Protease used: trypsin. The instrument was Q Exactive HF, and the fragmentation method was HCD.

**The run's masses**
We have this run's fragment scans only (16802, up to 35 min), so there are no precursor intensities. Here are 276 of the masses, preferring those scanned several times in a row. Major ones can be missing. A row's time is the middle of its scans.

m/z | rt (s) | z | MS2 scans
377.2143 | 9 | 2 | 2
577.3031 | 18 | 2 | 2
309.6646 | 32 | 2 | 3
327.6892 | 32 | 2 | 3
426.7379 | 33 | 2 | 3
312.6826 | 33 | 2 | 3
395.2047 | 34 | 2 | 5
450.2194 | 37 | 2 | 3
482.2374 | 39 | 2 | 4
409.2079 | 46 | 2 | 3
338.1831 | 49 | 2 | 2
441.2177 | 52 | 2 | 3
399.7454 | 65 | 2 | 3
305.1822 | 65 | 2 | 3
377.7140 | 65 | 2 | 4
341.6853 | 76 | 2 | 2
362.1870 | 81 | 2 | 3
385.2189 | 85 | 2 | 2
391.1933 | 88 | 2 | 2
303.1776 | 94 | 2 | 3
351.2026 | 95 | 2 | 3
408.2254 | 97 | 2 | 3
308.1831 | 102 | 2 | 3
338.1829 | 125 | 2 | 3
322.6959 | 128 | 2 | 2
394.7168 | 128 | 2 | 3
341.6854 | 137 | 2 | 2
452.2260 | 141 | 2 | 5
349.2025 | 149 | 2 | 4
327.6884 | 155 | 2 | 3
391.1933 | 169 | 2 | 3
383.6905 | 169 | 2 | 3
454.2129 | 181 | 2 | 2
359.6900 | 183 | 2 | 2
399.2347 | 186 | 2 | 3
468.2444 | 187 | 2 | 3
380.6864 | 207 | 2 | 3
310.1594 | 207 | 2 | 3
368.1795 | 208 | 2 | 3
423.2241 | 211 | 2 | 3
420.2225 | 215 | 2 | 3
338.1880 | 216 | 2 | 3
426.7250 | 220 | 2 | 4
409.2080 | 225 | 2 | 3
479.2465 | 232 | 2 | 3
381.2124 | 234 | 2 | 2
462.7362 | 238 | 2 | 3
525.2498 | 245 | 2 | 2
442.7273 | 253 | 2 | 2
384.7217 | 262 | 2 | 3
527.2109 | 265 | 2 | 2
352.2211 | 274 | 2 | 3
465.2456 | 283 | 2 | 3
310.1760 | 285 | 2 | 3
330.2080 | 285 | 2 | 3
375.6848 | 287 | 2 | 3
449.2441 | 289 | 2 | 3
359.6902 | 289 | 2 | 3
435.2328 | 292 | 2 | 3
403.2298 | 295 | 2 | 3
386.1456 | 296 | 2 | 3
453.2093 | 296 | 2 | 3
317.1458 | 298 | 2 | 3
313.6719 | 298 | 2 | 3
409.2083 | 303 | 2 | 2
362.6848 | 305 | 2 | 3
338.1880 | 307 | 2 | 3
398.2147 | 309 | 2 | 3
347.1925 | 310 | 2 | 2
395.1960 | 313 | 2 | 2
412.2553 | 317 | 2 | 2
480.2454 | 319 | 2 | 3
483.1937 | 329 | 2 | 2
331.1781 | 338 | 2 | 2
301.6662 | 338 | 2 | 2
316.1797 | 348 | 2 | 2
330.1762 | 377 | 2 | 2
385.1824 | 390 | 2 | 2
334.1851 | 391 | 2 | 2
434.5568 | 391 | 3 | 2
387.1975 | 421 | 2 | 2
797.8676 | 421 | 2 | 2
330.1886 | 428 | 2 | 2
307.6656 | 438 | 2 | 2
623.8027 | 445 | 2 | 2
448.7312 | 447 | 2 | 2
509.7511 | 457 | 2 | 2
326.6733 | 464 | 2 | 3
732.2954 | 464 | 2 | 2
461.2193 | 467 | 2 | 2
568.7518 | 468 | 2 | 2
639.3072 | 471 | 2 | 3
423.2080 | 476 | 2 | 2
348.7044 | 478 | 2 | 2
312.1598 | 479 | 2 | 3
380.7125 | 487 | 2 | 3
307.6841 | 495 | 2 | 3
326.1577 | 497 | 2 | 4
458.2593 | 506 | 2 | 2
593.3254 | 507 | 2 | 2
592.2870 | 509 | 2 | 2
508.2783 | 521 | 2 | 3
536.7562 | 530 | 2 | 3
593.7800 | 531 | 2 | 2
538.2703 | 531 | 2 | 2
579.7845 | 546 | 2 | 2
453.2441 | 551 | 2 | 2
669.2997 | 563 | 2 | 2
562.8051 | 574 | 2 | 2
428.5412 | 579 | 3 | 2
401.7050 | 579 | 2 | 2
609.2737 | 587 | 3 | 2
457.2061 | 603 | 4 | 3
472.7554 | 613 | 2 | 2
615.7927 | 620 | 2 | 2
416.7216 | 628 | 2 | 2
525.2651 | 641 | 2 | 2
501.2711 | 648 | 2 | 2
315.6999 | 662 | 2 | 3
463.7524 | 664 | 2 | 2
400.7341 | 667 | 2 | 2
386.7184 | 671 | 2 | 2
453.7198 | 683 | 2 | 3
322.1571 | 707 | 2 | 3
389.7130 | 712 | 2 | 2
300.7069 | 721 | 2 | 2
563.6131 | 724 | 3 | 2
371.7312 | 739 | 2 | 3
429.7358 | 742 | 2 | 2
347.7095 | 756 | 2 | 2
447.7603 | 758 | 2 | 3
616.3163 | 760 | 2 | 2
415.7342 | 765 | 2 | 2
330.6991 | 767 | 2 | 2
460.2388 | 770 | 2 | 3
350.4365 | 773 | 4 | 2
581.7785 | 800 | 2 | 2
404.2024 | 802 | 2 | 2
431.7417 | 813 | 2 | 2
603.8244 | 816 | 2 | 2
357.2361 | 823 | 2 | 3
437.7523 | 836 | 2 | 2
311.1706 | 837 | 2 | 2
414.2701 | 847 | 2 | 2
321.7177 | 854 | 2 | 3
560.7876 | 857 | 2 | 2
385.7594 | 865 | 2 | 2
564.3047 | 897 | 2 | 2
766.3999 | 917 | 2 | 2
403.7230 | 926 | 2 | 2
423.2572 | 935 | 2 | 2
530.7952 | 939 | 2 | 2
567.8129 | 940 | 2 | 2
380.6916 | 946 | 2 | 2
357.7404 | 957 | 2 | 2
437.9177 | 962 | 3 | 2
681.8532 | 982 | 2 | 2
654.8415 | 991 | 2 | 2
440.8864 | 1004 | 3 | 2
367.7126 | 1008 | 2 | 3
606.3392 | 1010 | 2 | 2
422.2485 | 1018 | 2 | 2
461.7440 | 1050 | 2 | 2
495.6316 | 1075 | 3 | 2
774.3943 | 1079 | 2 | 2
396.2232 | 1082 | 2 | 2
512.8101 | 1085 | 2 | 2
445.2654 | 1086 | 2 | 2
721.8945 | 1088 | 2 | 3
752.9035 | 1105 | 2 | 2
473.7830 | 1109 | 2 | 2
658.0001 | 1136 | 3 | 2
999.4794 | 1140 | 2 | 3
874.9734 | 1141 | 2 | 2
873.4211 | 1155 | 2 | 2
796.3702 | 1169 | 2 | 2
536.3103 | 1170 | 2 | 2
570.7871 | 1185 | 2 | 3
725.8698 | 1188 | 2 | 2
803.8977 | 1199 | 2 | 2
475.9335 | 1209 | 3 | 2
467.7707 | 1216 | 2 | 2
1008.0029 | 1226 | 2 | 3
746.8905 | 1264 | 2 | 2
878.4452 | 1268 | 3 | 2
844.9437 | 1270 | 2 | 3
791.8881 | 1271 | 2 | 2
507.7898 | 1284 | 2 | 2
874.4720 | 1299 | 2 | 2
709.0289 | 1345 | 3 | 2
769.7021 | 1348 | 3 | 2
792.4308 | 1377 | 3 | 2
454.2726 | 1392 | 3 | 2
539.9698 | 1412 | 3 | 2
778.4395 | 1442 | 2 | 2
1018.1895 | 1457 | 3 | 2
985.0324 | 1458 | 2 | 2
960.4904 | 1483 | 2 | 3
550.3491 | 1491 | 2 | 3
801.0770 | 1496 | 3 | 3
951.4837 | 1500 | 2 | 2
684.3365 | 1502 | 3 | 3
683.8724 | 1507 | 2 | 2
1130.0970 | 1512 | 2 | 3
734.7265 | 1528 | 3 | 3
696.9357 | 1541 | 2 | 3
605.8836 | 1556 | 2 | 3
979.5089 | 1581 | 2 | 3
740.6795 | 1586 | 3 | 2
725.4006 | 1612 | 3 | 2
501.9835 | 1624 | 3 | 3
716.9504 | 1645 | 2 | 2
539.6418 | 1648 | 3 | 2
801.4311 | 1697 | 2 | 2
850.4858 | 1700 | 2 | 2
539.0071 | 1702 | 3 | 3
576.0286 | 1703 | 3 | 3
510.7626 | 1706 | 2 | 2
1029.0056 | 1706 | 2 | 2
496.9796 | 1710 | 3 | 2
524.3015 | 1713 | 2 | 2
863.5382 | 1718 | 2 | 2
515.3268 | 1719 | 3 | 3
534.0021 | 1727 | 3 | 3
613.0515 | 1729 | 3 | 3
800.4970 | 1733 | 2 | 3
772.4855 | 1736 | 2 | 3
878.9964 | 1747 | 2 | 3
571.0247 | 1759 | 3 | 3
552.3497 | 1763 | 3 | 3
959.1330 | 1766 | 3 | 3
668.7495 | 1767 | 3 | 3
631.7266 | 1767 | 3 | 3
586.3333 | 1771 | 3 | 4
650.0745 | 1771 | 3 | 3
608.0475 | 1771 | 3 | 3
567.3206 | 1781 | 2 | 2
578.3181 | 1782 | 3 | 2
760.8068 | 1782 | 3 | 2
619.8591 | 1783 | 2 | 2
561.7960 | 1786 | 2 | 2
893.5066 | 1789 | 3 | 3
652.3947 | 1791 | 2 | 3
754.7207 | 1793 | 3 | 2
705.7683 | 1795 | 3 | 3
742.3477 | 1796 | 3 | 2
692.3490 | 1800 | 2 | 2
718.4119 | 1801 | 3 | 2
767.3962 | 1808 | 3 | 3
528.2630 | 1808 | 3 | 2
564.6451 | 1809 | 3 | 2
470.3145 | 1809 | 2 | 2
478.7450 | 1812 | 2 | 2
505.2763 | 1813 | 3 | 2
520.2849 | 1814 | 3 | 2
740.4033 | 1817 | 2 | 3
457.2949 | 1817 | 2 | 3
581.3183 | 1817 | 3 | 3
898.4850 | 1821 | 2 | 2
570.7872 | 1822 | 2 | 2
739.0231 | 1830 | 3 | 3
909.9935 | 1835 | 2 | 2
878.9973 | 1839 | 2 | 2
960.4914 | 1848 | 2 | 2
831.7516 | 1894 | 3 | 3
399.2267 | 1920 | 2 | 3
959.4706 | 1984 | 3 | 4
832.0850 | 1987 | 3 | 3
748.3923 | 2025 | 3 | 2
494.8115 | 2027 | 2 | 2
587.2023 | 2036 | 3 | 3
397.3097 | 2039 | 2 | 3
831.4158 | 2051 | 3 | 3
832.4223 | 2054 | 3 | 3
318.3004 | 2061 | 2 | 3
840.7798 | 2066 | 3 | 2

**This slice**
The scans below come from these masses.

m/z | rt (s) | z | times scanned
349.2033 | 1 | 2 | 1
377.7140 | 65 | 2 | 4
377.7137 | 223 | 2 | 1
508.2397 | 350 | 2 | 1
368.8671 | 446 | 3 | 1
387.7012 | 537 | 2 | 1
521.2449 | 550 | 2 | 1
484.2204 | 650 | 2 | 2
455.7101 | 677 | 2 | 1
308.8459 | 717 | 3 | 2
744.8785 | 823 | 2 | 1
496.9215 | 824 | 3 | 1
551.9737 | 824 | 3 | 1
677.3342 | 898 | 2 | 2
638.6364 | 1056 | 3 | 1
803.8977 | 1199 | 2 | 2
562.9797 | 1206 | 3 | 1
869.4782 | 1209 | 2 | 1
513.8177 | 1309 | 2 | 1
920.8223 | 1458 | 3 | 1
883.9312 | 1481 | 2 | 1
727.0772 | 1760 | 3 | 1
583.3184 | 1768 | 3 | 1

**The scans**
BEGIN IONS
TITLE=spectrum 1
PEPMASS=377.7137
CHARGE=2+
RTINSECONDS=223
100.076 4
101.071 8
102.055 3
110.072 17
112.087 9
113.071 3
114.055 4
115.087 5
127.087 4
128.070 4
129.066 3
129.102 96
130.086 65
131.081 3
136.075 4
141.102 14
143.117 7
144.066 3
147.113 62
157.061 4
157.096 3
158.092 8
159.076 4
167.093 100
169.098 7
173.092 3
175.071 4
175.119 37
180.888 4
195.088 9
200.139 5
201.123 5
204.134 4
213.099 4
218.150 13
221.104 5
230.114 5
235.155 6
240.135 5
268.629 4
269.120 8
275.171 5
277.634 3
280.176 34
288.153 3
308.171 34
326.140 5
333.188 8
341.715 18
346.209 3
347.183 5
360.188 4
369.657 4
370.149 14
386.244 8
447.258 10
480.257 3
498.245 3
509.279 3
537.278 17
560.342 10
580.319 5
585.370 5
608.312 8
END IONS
Peptide call: [Carbamidomethyl]-HITAGAK
Reliability: uncertain
Other possibilities: H[Carbamidomethyl]ITAGAK (outside chance)
The doubt is over which residue is modified.
Ion assignments for the first candidate:
internal AG-CO 101.07
imm H 110.07
internal AG 129.07
y1-H2O 129.10
y1-NH3 130.09
y1 147.11
a1 167.09
internal TA 173.09
b1 195.09
y2-H2O 200.14
y2-NH3 201.12
y2 218.15
internal TAG 230.11
y3 275.17
a2 280.18
b2 308.17
y4 346.21
y5 447.26
b4 480.26
a5 509.28
b5 537.28
y6 560.34
a6 580.32
b6 608.31

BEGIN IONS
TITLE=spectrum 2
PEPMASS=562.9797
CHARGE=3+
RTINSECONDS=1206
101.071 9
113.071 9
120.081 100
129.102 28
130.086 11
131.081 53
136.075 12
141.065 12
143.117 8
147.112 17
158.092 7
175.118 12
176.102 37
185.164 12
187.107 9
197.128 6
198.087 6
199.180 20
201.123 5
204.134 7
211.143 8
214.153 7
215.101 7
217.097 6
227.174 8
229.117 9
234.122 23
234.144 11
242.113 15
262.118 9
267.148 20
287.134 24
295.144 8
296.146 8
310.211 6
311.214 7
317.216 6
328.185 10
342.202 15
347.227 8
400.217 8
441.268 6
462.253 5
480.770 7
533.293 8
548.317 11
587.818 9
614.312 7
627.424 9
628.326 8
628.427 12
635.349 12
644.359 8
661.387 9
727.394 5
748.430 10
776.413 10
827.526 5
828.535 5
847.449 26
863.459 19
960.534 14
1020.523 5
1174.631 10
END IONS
Peptide call: [Carbamidomethyl]-TQLIDVIADKADLSK
Reliability: favoured
Ion assignments:
imm Q 101.07
y1-H2O 129.10
y1-NH3 130.09
a1 131.08
y1 147.11
y2 234.14
y5^2+ 267.15
b2 287.13
internal IDV 328.19
internal LID 342.20
y3 347.23
b3 400.22
internal LIDV 441.27
y4 462.25
y9^2+ 480.77
y5 533.29
y11^2+ 587.82
b5 628.33
y12-H2O^2+ 635.35
y12^2+ 644.36
y6 661.39
b6 727.39
y7 776.41
y8 847.45
y9 960.53
y11 1174.63

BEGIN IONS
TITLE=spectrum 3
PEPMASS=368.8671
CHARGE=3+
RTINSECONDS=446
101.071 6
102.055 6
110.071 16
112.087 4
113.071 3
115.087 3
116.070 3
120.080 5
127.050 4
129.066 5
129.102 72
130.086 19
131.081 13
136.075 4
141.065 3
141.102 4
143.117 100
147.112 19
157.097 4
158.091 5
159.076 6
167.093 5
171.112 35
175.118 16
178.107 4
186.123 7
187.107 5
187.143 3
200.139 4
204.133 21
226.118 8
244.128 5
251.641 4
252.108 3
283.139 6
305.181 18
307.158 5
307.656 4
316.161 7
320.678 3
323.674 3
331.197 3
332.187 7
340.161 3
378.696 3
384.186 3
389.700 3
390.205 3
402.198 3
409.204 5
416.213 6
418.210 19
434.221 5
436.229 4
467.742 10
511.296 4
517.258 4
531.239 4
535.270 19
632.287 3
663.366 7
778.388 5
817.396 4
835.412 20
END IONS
Peptide call: VAVGDKTETGK
Reliability: secure
Ion assignments:
imm E 102.06
y1-H2O 129.10
y1-NH3 130.09
internal TG-CO 131.08
internal TG-H2O 141.07
a2 143.12
y1 147.11
internal VG 157.10
internal TG 159.08
b2 171.11
y2-H2O 186.12
y2-NH3 187.11
y2 204.13
internal DK 244.13
y3 305.18
y6-NH3^2+ 323.67
y6^2+ 332.19
y7^2+ 389.70
internal GDKT 402.20
y8-H2O^2+ 409.20
y4-H2O 416.21
y8^2+ 418.21
y4 434.22
y9^2+ 467.74
y5-H2O 517.26
y5 535.27
y6 663.37
y7 778.39
y8-H2O 817.40
y8 835.41

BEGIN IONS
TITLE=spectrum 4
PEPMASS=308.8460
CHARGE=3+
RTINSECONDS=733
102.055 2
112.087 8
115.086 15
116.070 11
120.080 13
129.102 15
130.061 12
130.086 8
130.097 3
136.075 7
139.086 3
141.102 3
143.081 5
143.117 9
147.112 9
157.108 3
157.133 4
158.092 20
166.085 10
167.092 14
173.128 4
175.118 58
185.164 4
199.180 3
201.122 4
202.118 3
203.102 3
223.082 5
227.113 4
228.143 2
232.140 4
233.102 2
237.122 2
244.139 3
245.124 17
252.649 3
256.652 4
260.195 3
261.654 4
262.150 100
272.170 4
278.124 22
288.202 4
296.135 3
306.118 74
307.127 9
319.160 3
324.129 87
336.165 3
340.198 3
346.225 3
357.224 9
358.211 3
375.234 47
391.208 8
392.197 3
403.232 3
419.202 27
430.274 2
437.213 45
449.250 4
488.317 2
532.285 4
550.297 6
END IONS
Peptide call: EH[Carbamidomethyl]ILLSR
Reliability: uncertain
Other possibilities: [Carbamidomethyl]-EHILLSR (outside chance)
The doubt is over which residue is modified.
Ion assignments for the first candidate:
a1 102.06
imm R-NH3 112.09
y1-H2O 157.11
y1-NH3 158.09
internal LS-CO 173.13
y1 175.12
internal LS 201.12
y2-H2O 244.14
y2-NH3 245.12
y2 262.15
a2 296.14
b2-H2O 306.12
b2 324.13
y3-H2O 357.22
y3-NH3 358.21
y3 375.23
b3-H2O 419.20
b3 437.21
y4 488.32
b4-H2O 532.29
b4 550.30

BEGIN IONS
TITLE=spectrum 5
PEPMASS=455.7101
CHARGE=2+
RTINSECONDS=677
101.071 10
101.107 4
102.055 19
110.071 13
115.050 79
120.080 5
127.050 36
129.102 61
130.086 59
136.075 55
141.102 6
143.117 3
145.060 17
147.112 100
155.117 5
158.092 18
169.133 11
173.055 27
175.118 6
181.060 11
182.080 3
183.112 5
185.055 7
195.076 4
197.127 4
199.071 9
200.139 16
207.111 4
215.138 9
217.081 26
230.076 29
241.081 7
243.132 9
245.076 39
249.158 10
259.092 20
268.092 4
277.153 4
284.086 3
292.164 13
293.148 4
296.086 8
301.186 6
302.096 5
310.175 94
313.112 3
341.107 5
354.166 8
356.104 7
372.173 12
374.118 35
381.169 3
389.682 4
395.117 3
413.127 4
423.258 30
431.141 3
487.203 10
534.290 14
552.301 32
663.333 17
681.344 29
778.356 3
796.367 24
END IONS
Peptide call: GGDEELYK
Reliability: secure
Ion assignments:
imm K 101.11
imm E 102.06
b2 115.05
y1-H2O 129.10
y1-NH3 130.09
imm Y 136.08
internal GD-CO 145.06
y1 147.11
internal GD 173.06
internal EL-CO 215.14
internal DE-CO 217.08
b3 230.08
internal EE-H2O 241.08
internal EL 243.13
internal DE 245.08
internal LY-CO 249.16
internal EE 259.09
internal LY 277.15
internal GDE-H2O 284.09
y2-H2O 292.16
y2-NH3 293.15
internal GDE 302.10
y2 310.18
b4-H2O 341.11
internal EEL-H2O 354.17
internal EEL 372.17
internal DEE 374.12
y6-H2O^2+ 389.68
y3 423.26
internal GDEE 431.14
internal DEEL 487.20
y4-H2O 534.29
y4 552.30
y5-H2O 663.33
y5 681.34
y6-H2O 778.36
y6 796.37

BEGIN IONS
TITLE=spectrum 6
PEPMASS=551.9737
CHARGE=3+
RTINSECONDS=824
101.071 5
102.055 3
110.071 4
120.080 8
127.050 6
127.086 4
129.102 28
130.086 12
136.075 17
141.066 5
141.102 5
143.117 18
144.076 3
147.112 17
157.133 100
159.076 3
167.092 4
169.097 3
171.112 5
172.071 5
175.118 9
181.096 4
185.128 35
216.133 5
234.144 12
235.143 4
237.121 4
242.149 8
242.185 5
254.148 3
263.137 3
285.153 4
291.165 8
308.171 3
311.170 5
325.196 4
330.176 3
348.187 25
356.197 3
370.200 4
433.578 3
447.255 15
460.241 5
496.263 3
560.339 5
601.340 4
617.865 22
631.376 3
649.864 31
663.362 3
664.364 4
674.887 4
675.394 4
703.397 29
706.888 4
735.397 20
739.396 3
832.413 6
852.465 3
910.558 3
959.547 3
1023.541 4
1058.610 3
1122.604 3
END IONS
Peptide call: ALGNPARPM[Oxidation]VAIVGGSK
Reliability: secure
Ion assignments:
y1-H2O 129.10
y1-NH3 130.09
internal PA-CO 141.10
internal LG-CO 143.12
internal GN-CO 144.08
y1 147.11
a2 157.13
internal PA 169.10
internal LG 171.11
internal GN 172.07
b2 185.13
y2-H2O 216.13
y2 234.14
b3 242.15
internal LGN 285.15
y3 291.17
internal PAR 325.20
y4-H2O 330.18
y4 348.19
b4 356.20
y5 447.26
y6 560.34
y12^2+ 601.34
y13-CH4SO^2+ 617.87
y7 631.38
y13^2+ 649.86
b7-NH3 663.36
y14-CH4SO^2+ 674.89
y14-CH4SO^2+ 13C 675.39
y15-CH4SO^2+ 703.40
y14^2+ 706.89
y15^2+ 735.40
b10-CH4SO 959.55
b10 1023.54

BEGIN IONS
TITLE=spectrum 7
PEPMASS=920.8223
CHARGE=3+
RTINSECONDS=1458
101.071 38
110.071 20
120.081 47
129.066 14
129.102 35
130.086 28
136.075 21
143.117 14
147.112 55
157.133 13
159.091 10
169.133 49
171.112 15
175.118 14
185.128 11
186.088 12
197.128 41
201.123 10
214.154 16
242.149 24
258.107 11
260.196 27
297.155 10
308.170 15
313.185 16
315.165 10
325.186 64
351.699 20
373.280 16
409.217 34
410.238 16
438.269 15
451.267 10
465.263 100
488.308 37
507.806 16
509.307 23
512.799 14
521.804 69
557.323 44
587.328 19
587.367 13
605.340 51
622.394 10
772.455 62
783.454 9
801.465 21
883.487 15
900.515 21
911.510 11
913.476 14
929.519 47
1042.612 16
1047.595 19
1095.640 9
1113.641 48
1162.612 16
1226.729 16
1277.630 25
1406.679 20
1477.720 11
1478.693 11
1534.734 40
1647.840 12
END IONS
Peptide call: LGHTPVPVQLAIGAEDDFQGQVDLIK
Reliability: secure
Ion assignments:
imm Q 101.07
imm H 110.07
imm F 120.08
internal GA 129.07
y1-H2O 129.10
y1-NH3 130.09
a2 143.12
y1 147.11
internal LA-CO 157.13
internal PV-CO 169.13
b2 171.11
internal LA 185.13
internal QG 186.09
internal PV 197.13
internal QL-CO 214.15
internal QL 242.15
internal GAE 258.11
y2 260.20
b3 308.17
internal QLA 313.19
internal PVQ 325.19
b7^2+ 351.70
y3 373.28
b4 409.22
internal PVQL 438.27
b9^2+ 465.26
y4 488.31
internal PVQLA 509.31
b10-H2O^2+ 512.80
b10^2+ 521.80
b11^2+ 557.32
b6-H2O 587.33
y5 587.37
b6 605.34
internal PVQLAI 622.39
y7 772.46
b8-H2O 783.45
b8 801.47
y8-NH3 883.49
y8 900.52
b9-H2O 911.51
b9 929.52
b10 1042.61
y9 1047.60
b11-H2O 1095.64
b11 1113.64
y10 1162.61
b12 1226.73
y11 1277.63
y12 1406.68
y13 1477.72
y14 1534.73
y15 1647.84

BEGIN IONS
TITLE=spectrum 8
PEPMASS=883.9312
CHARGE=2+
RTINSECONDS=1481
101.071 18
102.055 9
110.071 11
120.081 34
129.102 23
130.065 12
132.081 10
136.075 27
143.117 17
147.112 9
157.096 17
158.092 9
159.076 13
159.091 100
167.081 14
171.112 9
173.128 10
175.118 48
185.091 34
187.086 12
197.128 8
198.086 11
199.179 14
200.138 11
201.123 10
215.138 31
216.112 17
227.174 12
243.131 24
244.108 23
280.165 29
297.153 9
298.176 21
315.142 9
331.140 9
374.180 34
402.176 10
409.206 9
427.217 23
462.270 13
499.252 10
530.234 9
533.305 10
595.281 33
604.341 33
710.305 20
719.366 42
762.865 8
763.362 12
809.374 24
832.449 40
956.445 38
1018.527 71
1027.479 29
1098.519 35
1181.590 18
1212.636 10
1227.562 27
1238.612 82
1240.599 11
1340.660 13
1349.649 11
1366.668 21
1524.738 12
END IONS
Peptide call: IEPSLEAAFVDYGAER
Reliability: favoured
Other possibilities: IEPSLEAAFVDFGSER (outside chance)
More than one peptide fits the precursor and some of the fragments.
Ion assignments for the first candidate:
imm E 102.06
imm F 120.08
imm Y 136.08
y1-NH3 158.09
y1 175.12
a2 215.14
b2 243.13
internal PSL-H2O 280.17
internal PSL 298.18
b4-H2O 409.21
b4 427.22
y5 595.28
y6 710.31
y14^2+ 762.87
y14^2+ 13C 763.36
y7 809.37
y8 956.45
y9 1027.48
y10 1098.52
y11 1227.56
y12 1340.66
y14 1524.74

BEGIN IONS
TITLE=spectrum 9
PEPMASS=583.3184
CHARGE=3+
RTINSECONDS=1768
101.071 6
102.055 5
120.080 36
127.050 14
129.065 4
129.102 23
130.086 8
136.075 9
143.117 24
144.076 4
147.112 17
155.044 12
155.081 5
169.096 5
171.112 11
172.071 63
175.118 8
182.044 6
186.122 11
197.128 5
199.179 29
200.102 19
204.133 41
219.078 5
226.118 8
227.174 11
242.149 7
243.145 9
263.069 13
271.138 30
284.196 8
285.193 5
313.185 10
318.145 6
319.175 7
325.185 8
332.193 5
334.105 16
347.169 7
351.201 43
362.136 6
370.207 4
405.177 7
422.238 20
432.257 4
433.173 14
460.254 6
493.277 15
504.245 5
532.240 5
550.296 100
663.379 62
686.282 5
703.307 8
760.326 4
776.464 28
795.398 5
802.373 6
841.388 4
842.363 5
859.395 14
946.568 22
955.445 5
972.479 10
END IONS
Peptide call: GNVVDM[Oxidation]AVGIIIGAAFGK
Reliability: secure
Ion assignments:
internal GA-CO 101.07
imm F 120.08
internal GA 129.07
y1-H2O 129.10
y1-NH3 130.09
internal AV-CO 143.12
a2 144.08
y1 147.11
b2-NH3 155.04
internal AV 171.11
b2 172.07
y2-H2O 186.12
internal II-CO 199.18
internal GAA 200.10
y2 204.13
internal M[Oxidation]A 219.08
internal II 227.17
internal IGA 242.15
a3 243.15
internal DM[Oxidation] 263.07
b3 271.14
internal GII 284.20
internal NVV 313.19
internal M[Oxidation]AV 318.15
y7^2+ 332.19
internal DM[Oxidation]A 334.11
internal GAAF 347.17
y3 351.20
internal VDM[Oxidation] 362.14
b4 370.21
y4 422.24
internal VDM[Oxidation]A 433.17
y5 493.28
y6 550.30
y7 663.38
b7-NH3 686.28
b7 703.31
y8 776.46
b9-CH4SO 795.40
b8 802.37
b9-H2O 841.39
b9-NH3 842.36
b9 859.40
y10 946.57
b10-NH3 955.45
b10 972.48

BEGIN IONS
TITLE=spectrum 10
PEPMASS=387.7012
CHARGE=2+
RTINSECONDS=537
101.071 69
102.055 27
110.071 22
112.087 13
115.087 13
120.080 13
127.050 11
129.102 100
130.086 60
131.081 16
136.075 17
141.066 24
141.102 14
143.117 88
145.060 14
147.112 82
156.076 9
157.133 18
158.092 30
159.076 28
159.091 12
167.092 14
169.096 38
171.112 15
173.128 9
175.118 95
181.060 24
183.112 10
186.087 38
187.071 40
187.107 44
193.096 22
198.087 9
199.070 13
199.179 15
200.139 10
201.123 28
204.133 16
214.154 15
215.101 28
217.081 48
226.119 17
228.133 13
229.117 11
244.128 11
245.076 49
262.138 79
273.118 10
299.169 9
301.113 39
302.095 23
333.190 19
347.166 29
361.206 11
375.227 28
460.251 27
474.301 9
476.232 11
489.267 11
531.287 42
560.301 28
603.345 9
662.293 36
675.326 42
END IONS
Peptide call: VDANLDK
Reliability: probable
Ion assignments:
y1-H2O 129.10
y1-NH3 130.09
y1 147.11
a2 187.11
b2 215.10
y2-H2O 244.13
y2 262.14
internal ANL 299.17
internal DAN 301.11
y3 375.23
y4 489.27
y5 560.30
y6 675.33

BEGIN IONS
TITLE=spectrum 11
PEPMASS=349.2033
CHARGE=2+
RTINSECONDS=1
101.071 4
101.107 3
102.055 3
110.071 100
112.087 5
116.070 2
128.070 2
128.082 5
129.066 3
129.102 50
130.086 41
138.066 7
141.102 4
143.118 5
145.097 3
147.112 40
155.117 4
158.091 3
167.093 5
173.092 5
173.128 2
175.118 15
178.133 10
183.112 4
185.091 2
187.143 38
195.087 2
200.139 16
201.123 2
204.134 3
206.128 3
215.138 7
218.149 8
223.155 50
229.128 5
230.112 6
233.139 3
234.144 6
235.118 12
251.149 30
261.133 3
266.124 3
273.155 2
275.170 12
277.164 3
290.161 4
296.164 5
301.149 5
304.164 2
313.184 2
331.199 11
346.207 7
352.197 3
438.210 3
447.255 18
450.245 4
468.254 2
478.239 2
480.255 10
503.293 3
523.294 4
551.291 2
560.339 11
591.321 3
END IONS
Peptide call: HITAGAK
Reliability: secure
Ion assignments:
internal AG-CO 101.07
imm K 101.11
imm H 110.07
internal AG 129.07
y1-H2O 129.10
y1-NH3 130.09
internal TA-CO 145.10
y1 147.11
internal TA 173.09
internal IT-CO 187.14
y2-H2O 200.14
y2-NH3 201.12
internal IT 215.14
y2 218.15
a2 223.16
internal TAG 230.11
b2-H2O 233.14
b2 251.15
y3 275.17
internal TAGA 301.15
y4 346.21
b3 352.20
y5 447.26
b5 480.26
a6 523.29
b6 551.29
y6 560.34

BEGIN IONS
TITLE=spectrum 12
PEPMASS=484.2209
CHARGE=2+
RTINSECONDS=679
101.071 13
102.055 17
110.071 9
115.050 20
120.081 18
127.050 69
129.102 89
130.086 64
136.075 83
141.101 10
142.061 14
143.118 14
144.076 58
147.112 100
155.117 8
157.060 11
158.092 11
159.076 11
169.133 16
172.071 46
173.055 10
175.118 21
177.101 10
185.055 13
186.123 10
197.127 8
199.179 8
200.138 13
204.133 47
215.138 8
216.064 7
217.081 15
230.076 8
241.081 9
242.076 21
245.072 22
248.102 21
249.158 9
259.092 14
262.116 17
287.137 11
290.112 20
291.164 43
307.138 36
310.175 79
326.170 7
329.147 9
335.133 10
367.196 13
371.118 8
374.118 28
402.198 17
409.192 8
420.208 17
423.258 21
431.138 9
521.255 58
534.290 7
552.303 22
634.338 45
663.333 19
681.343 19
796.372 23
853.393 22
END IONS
Relative to scan 5, this peptide measures about 57.02 Da heavier. The peaks in common include scan 5's y1, y2, y3, y4, y5 and y6. Shifted by that mass: scan 5's b2 to 172.07.
Peptide call: [Carbamidomethyl]-GGDEELYK
Reliability: probable
Ion assignments:
imm E 102.06
b1 115.05
y1-H2O 129.10
y1-NH3 130.09
imm Y 136.08
a2 144.08
y1 147.11
b2 172.07
y2 310.18
internal DEE 374.12
y3 423.26
internal GDEE 431.14
y4-H2O 534.29
y4 552.30
y5-H2O 663.33
y5 681.34
y6 796.37
y7 853.39

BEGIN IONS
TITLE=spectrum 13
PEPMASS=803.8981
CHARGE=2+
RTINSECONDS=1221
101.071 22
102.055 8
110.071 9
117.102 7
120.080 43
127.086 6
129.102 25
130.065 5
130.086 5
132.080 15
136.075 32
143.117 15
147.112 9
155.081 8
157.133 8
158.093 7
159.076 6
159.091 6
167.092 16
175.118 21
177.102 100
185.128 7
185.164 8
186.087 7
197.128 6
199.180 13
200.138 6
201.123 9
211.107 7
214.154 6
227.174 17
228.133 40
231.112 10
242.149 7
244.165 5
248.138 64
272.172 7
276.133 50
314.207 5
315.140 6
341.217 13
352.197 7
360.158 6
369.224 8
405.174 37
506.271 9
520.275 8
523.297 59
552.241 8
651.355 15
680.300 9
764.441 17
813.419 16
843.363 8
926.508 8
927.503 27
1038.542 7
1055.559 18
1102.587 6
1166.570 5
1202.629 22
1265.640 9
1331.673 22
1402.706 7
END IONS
Peptide call: [Carbamidomethyl]-FAEFQYLQPGPPR
Reliability: probable
Ion assignments:
imm Q 101.07
imm E 102.06
imm F 120.08
internal PG-CO 127.09
imm Y 136.08
internal PG 155.08
y1-NH3 158.09
y1 175.12
a1 177.10
internal LQ-CO 214.15
internal LQ 242.15
a2 248.14
y2 272.17
b2 276.13
y3-NH3 352.20
y3 369.22
b3 405.17
y5-NH3 506.27
y5 523.30
b4 552.24
y6 651.36
b5 680.30
y7 764.44
b6 843.36
y8 927.50
y9-NH3 1038.54
y9 1055.56
y10 1202.63
y11 1331.67
y12 1402.71

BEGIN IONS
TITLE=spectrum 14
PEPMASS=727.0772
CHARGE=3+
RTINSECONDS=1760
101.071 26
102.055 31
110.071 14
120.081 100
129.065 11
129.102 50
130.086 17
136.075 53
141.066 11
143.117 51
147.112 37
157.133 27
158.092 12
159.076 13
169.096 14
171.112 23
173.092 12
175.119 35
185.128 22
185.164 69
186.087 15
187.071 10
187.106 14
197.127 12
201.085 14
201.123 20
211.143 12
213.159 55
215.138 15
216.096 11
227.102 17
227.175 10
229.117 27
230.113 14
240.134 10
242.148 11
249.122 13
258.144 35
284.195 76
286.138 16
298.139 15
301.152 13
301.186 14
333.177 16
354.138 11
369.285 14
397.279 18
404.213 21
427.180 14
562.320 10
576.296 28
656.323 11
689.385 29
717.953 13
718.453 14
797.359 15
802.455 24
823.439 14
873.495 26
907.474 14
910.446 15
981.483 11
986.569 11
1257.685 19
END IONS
Peptide call: VIALPEAEVEAAIALLTAAGEK
Reliability: secure
Ion assignments:
imm E 102.06
y1-H2O 129.10
y1-NH3 130.09
y1 147.11
a2 185.16
b2 213.16
y2-H2O 258.14
b3 284.20
internal PEA 298.14
y3 333.18
a4 369.29
b4 397.28
y4 404.21
internal PEAE 427.18
y6 576.30
y7 689.39
y8 802.46
b8 823.44
y9 873.50
y10 986.57
y13 1257.69

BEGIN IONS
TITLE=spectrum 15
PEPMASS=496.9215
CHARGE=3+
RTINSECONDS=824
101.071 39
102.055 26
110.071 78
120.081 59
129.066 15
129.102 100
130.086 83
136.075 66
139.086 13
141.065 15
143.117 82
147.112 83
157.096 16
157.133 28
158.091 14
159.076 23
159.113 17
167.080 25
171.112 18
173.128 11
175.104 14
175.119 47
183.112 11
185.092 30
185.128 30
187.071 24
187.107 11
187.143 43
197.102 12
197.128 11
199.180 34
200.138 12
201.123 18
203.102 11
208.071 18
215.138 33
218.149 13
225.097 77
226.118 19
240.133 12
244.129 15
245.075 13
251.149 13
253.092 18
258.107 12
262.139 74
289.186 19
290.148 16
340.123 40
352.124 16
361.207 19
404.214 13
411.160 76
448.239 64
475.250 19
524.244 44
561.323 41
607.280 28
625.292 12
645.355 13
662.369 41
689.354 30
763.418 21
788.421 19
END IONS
Peptide call: SHDALTTTTLSVDK
Reliability: secure
Ion assignments:
imm H 110.07
y1-H2O 129.10
y1-NH3 130.09
y1 147.11
internal AL-CO 157.13
internal DA-CO 159.08
internal SV-CO 159.11
internal LS-CO 173.13
internal LS-H2O 183.11
internal TT-H2O 185.09
internal AL 185.13
internal DA 187.07
internal SV 187.11
internal LT-CO 187.14
a2 197.10
internal LT-H2O 197.13
internal LS 201.12
internal TT 203.10
internal LT 215.14
b2 225.10
y2-H2O 244.13
internal HD 253.09
y2 262.14
b3 340.12
y3 361.21
b4 411.16
y4 448.24
b5 524.24
y5 561.32
b6-H2O 607.28
b6 625.29
y6 662.37
y7 763.42

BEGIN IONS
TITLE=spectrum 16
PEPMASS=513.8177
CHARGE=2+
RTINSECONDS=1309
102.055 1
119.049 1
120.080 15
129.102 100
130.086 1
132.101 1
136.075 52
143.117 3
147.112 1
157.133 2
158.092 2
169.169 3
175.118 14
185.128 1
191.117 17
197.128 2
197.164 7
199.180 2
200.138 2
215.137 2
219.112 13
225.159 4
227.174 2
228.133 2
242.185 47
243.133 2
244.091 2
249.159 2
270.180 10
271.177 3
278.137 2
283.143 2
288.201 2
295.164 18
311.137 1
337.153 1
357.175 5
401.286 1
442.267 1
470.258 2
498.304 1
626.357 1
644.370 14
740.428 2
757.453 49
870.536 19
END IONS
Peptide call: [Carbamidomethyl]-VLLENLLR
Reliability: probable
Ion assignments:
imm E 102.06
a1 129.10
y1-NH3 158.09
y1 175.12
internal LL-CO 199.18
internal NL-CO 200.14
internal LE-CO 215.14
internal LL 227.17
internal NL 228.13
a2 242.19
internal LE 243.13
internal EN 244.09
b2 270.18
y2-NH3 271.18
y2 288.20
internal LEN 357.18
y3 401.29
internal LLEN 470.26
y4-NH3 498.30
y5 644.37
y6-NH3 740.43
y6 757.45
y7 870.54

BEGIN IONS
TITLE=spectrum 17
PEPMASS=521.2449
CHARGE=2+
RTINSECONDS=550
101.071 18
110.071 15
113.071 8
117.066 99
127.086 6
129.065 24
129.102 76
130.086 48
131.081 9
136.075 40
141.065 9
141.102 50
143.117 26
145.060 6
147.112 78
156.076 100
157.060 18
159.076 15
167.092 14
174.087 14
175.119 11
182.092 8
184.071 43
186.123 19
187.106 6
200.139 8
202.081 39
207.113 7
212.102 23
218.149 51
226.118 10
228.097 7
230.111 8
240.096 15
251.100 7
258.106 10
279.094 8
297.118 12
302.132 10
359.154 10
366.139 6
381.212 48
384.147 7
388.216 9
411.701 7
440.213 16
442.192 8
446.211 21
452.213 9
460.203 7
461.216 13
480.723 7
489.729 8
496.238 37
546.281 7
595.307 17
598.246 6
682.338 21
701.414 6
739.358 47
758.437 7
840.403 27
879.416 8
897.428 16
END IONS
Peptide call: [Carbamidomethyl]-SGTGSVDYAK
Reliability: probable
Ion assignments:
a1 117.07
y1-H2O 129.10
y1-NH3 130.09
internal GT-CO 131.08
imm Y 136.08
internal GT-H2O 141.07
b1 145.06
y1 147.11
internal GT 159.08
a2 174.09
b2-H2O 184.07
internal SV 187.11
y2-H2O 200.14
b2 202.08
y2 218.15
internal DY-CO 251.10
internal DY 279.09
internal SVD 302.13
internal GSVD 359.15
y3 381.21
y8-H2O^2+ 411.70
y9-H2O^2+ 440.21
y4 496.24
y5 595.31
y6 682.34
y7 739.36
y8 840.40
y9-H2O 879.42
y9 897.43

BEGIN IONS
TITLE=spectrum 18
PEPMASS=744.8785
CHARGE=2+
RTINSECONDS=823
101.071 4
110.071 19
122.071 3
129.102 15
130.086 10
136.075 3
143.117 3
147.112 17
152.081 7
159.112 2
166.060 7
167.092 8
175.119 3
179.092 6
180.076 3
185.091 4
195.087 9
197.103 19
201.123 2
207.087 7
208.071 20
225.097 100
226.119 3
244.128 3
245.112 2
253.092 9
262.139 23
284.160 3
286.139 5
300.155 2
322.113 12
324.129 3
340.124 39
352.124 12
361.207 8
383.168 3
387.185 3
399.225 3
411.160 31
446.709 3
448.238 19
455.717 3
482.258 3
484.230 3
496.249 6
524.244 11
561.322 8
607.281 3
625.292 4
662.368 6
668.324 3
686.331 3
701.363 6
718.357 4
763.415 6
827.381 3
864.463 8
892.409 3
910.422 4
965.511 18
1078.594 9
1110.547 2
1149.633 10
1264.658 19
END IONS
Same neutral mass as scan 15, in a different charge state and at about the same time. Shared peaks include scan 15's b6, y1, y2, y3, y4, y5, y6 and y7.
Peptide call: SHDALTTTTLSVDK
Reliability: secure
Ion assignments:
imm H 110.07
y1-H2O 129.10
y1-NH3 130.09
y1 147.11
a2 197.10
internal LS 201.12
b2-H2O 207.09
b2 225.10
y2-H2O 244.13
y2-NH3 245.11
internal HD 253.09
y2 262.14
internal DAL 300.16
b3-H2O 322.11
internal HDA 324.13
b3 340.12
y3 361.21
a4 383.17
b4 411.16
y4 448.24
b9-H2O^2+ 455.72
a5 496.25
b5 524.24
y5 561.32
b6-H2O 607.28
b6 625.29
y6 662.37
y13^2+ 701.36
y7 763.42
b8 827.38
y8 864.46
b9-H2O 910.42
y9 965.51
y10 1078.59
b11-H2O 1110.55
y11 1149.63
y12 1264.66

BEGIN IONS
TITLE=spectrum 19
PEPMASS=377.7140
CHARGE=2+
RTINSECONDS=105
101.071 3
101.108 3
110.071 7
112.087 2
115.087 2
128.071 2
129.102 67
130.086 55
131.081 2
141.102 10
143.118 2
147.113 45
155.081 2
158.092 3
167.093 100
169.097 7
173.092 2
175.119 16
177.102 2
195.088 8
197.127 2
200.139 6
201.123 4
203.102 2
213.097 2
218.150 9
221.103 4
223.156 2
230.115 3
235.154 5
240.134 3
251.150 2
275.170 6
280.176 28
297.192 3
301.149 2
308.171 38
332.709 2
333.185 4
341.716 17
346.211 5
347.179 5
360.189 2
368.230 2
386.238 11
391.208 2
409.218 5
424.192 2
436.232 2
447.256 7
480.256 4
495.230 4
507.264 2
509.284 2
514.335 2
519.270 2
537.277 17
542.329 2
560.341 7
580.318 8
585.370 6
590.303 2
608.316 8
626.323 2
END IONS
Compared with scan 11, the neutral mass is about 57.02 Da heavier. Shared peaks include that scan's y1, y2, y3, y4, y5 and y6. Shifted by that mass: that scan's b2 to 308.17, b3 to 409.22, b5 to 537.28, b6 to 608.32.
Peptide call: [Carbamidomethyl]-HITAGAK
Reliability: uncertain
Other possibilities: H[Carbamidomethyl]ITAGAK (uncertain)
The doubt is over which residue is modified.
Ion assignments for the first candidate:
imm K 101.11
imm H 110.07
y1-H2O 129.10
y1-NH3 130.09
y1 147.11
internal TA-H2O 155.08
a1 167.09
internal TA 173.09
b1 195.09
y2-H2O 200.14
y2-NH3 201.12
y2 218.15
internal TAG 230.12
y3 275.17
a2 280.18
internal TAGA 301.15
b2 308.17
y4 346.21
b3-H2O 391.21
b3 409.22
y5 447.26
b4 480.26
a5 509.28
b5-H2O 519.27
b5 537.28
y6-H2O 542.33
y6 560.34
a6 580.32
b6-H2O 590.30
b6 608.32

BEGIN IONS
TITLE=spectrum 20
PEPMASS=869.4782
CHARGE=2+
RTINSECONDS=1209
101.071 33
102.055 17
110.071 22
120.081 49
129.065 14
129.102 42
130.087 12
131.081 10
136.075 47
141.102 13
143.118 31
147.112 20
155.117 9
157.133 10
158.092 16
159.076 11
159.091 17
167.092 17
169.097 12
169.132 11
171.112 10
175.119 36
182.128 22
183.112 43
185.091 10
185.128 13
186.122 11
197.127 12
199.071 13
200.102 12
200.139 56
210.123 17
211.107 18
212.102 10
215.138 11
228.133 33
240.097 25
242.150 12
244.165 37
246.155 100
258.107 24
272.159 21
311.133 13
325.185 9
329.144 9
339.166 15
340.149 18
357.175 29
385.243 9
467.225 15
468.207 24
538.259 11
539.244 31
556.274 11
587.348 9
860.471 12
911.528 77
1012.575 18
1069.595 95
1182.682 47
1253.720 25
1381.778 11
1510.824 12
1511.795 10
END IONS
Peptide call: QVEQALGTPVQILDAR
Reliability: secure
Ion assignments:
a1 101.07
imm E 102.06
internal GT-CO 131.08
internal LG-CO 143.12
internal AL-CO 157.13
y1-NH3 158.09
internal GT 159.08
internal PV-CO 169.13
internal LG 171.11
y1 175.12
internal AL 185.13
internal PV 197.13
internal QA 200.10
a2 200.14
b2-H2O 210.12
b2-NH3 211.11
b2 228.13
internal EQ-H2O 240.10
internal QI 242.15
y2 246.16
internal EQ 258.11
internal LGT 272.16
internal EQA-H2O 311.13
internal PVQ 325.19
internal EQA 329.14
b3-H2O 339.17
b3-NH3 340.15
b3 357.18
b4-H2O 467.23
b4-NH3 468.21
b5-H2O 538.26
b5-NH3 539.24
b5 556.27
y5 587.35
precursor-H2O^2+ 860.47
y8 911.53
y9 1012.58
y10 1069.60
y11 1182.68
y12 1253.72
y13 1381.78
y14 1510.82

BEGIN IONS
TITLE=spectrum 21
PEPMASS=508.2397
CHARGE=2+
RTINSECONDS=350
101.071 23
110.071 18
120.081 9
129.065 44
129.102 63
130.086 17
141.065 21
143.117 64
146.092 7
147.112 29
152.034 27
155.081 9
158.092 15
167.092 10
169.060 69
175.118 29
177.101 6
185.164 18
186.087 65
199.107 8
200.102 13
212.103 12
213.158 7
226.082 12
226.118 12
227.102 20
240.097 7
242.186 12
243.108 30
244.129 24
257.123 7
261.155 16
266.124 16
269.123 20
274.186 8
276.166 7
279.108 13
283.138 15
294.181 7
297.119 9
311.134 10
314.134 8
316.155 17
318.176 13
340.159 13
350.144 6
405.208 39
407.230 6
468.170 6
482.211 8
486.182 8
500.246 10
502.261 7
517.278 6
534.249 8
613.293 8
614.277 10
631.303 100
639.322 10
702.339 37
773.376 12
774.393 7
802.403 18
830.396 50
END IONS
Peptide call: GQGAAPESGNK
Reliability: probable
Ion assignments:
imm Q 101.07
internal GA 129.07
y1-H2O 129.10
y1-NH3 130.09
y1 147.11
a2 158.09
b2-NH3 169.06
b2 186.09
internal PE-CO 199.11
internal GAA 200.10
b3-NH3 226.08
internal PE 227.10
b3 243.11
y2-NH3 244.13
internal QGA 257.12
y2 261.16
b4-NH3 297.12
internal PES 314.13
y6^2+ 316.16
y3 318.18
y4 405.21
y5 534.25
y6-H2O 613.29
y6-NH3 614.28
y6 631.30
y7 702.34
y8 773.38
y9 830.40

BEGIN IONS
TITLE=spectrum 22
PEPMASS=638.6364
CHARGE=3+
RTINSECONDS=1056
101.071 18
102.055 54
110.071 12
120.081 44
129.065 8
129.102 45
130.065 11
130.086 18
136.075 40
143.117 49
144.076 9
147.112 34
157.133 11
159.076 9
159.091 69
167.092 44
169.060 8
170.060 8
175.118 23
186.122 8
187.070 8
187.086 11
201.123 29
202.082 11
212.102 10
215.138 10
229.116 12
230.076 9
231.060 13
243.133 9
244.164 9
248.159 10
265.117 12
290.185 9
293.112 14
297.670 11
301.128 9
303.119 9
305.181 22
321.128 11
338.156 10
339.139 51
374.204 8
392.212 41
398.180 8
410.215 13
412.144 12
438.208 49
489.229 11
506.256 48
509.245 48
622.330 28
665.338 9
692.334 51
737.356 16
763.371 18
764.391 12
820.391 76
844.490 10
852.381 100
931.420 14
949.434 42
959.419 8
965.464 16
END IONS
Peptide call: [Carbamidomethyl]-GSHVAIDDIEGAWNSGTK
Reliability: uncertain
Other possibilities: GSH[Carbamidomethyl]VAIDDIEGAWNSGTK (outside chance)
The doubt is over which residue is modified.
Ion assignments for the first candidate:
internal GA-CO 101.07
imm E 102.06
imm H 110.07
internal GA 129.07
y1-H2O 129.10
y1-NH3 130.09
y1 147.11
internal GT 159.08
imm W 159.09
internal EG-H2O 169.06
internal EG 187.07
internal ID-CO 201.12
b2 202.08
internal IE-CO 215.14
internal ID 229.12
internal DD 231.06
internal IE 243.13
y2 248.16
internal WN 301.13
y3 305.18
b3-H2O 321.13
y6-NH3^2+ 338.16
b3 339.14
y4-H2O 374.20
y4 392.21
a4 410.22
b4 438.21
y5-NH3 489.23
y5 506.26
b5 509.25
b6 622.33
y6 692.33
b7 737.36
y7 763.37
y8 820.39
b8 852.38
y9-H2O 931.42
y9 949.43
b9 965.46

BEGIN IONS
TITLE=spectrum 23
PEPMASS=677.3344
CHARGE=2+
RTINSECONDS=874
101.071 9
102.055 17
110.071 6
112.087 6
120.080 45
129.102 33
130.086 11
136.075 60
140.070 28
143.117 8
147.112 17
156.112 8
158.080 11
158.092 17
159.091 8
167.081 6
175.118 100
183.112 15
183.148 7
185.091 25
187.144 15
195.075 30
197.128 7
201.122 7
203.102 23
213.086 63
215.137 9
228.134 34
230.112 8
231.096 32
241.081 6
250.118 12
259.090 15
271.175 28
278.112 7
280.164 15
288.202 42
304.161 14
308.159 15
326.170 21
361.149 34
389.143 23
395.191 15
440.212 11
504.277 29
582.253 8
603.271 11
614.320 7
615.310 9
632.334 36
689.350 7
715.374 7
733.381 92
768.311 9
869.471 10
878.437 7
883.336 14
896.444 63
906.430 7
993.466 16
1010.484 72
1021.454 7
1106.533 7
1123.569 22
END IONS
Peptide call: ETLNYTQSELR
Reliability: secure
Ion assignments:
imm Q 101.07
a1 102.06
imm R-NH3 112.09
imm Y 136.08
y1-NH3 158.09
y1 175.12
internal TL-CO 187.14
internal TL-H2O 197.13
a2 203.10
b2-H2O 213.09
internal TL 215.14
internal LN 228.13
internal TQ 230.11
b2 231.10
internal NY-CO 250.12
y2-NH3 271.18
internal NY 278.11
y2 288.20
y5-NH3^2+ 308.16
b3-H2O 326.17
b4-H2O 440.21
y4 504.28
b5-H2O 603.27
y5-H2O 614.32
y5-NH3 615.31
y5 632.33
y6-H2O 715.37
y6 733.38
y7-H2O 878.44
y7 896.44
y8-NH3 993.47
y8 1010.48
y9-NH3 1106.53
y9 1123.57

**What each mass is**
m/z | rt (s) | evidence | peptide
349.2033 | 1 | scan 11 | HITAGAK
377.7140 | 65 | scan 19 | [Carbamidomethyl]-HITAGAK (site uncertain)
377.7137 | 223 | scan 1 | [Carbamidomethyl]-HITAGAK (site uncertain)
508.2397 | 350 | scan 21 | GQGAAPESGNK
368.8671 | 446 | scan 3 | VAVGDKTETGK
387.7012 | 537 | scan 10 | VDANLDK
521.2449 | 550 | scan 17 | [Carbamidomethyl]-SGTGSVDYAK
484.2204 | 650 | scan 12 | [Carbamidomethyl]-GGDEELYK
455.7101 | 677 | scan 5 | GGDEELYK
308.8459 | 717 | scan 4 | EH[Carbamidomethyl]ILLSR (only a guess)
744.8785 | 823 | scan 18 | SHDALTTTTLSVDK
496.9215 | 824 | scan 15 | SHDALTTTTLSVDK
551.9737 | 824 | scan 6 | ALGNPARPM[Oxidation]VAIVGGSK
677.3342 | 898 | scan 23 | ETLNYTQSELR
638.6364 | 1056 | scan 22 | [Carbamidomethyl]-GSHVAIDDIEGAWNSGTK (only a guess)
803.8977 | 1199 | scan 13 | [Carbamidomethyl]-FAEFQYLQPGPPR
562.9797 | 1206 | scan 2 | [Carbamidomethyl]-TQLIDVIADKADLSK (uncertain)
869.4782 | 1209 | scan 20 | QVEQALGTPVQILDAR
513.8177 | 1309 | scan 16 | [Carbamidomethyl]-VLLENLLR
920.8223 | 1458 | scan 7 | LGHTPVPVQLAIGAEDDFQGQVDLIK
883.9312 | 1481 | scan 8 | IEPSLEAAFVDYGAER (uncertain)
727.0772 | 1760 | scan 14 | VIALPEAEVEAAIALLTAAGEK
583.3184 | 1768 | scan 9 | GNVVDM[Oxidation]AVGIIIGAAFGK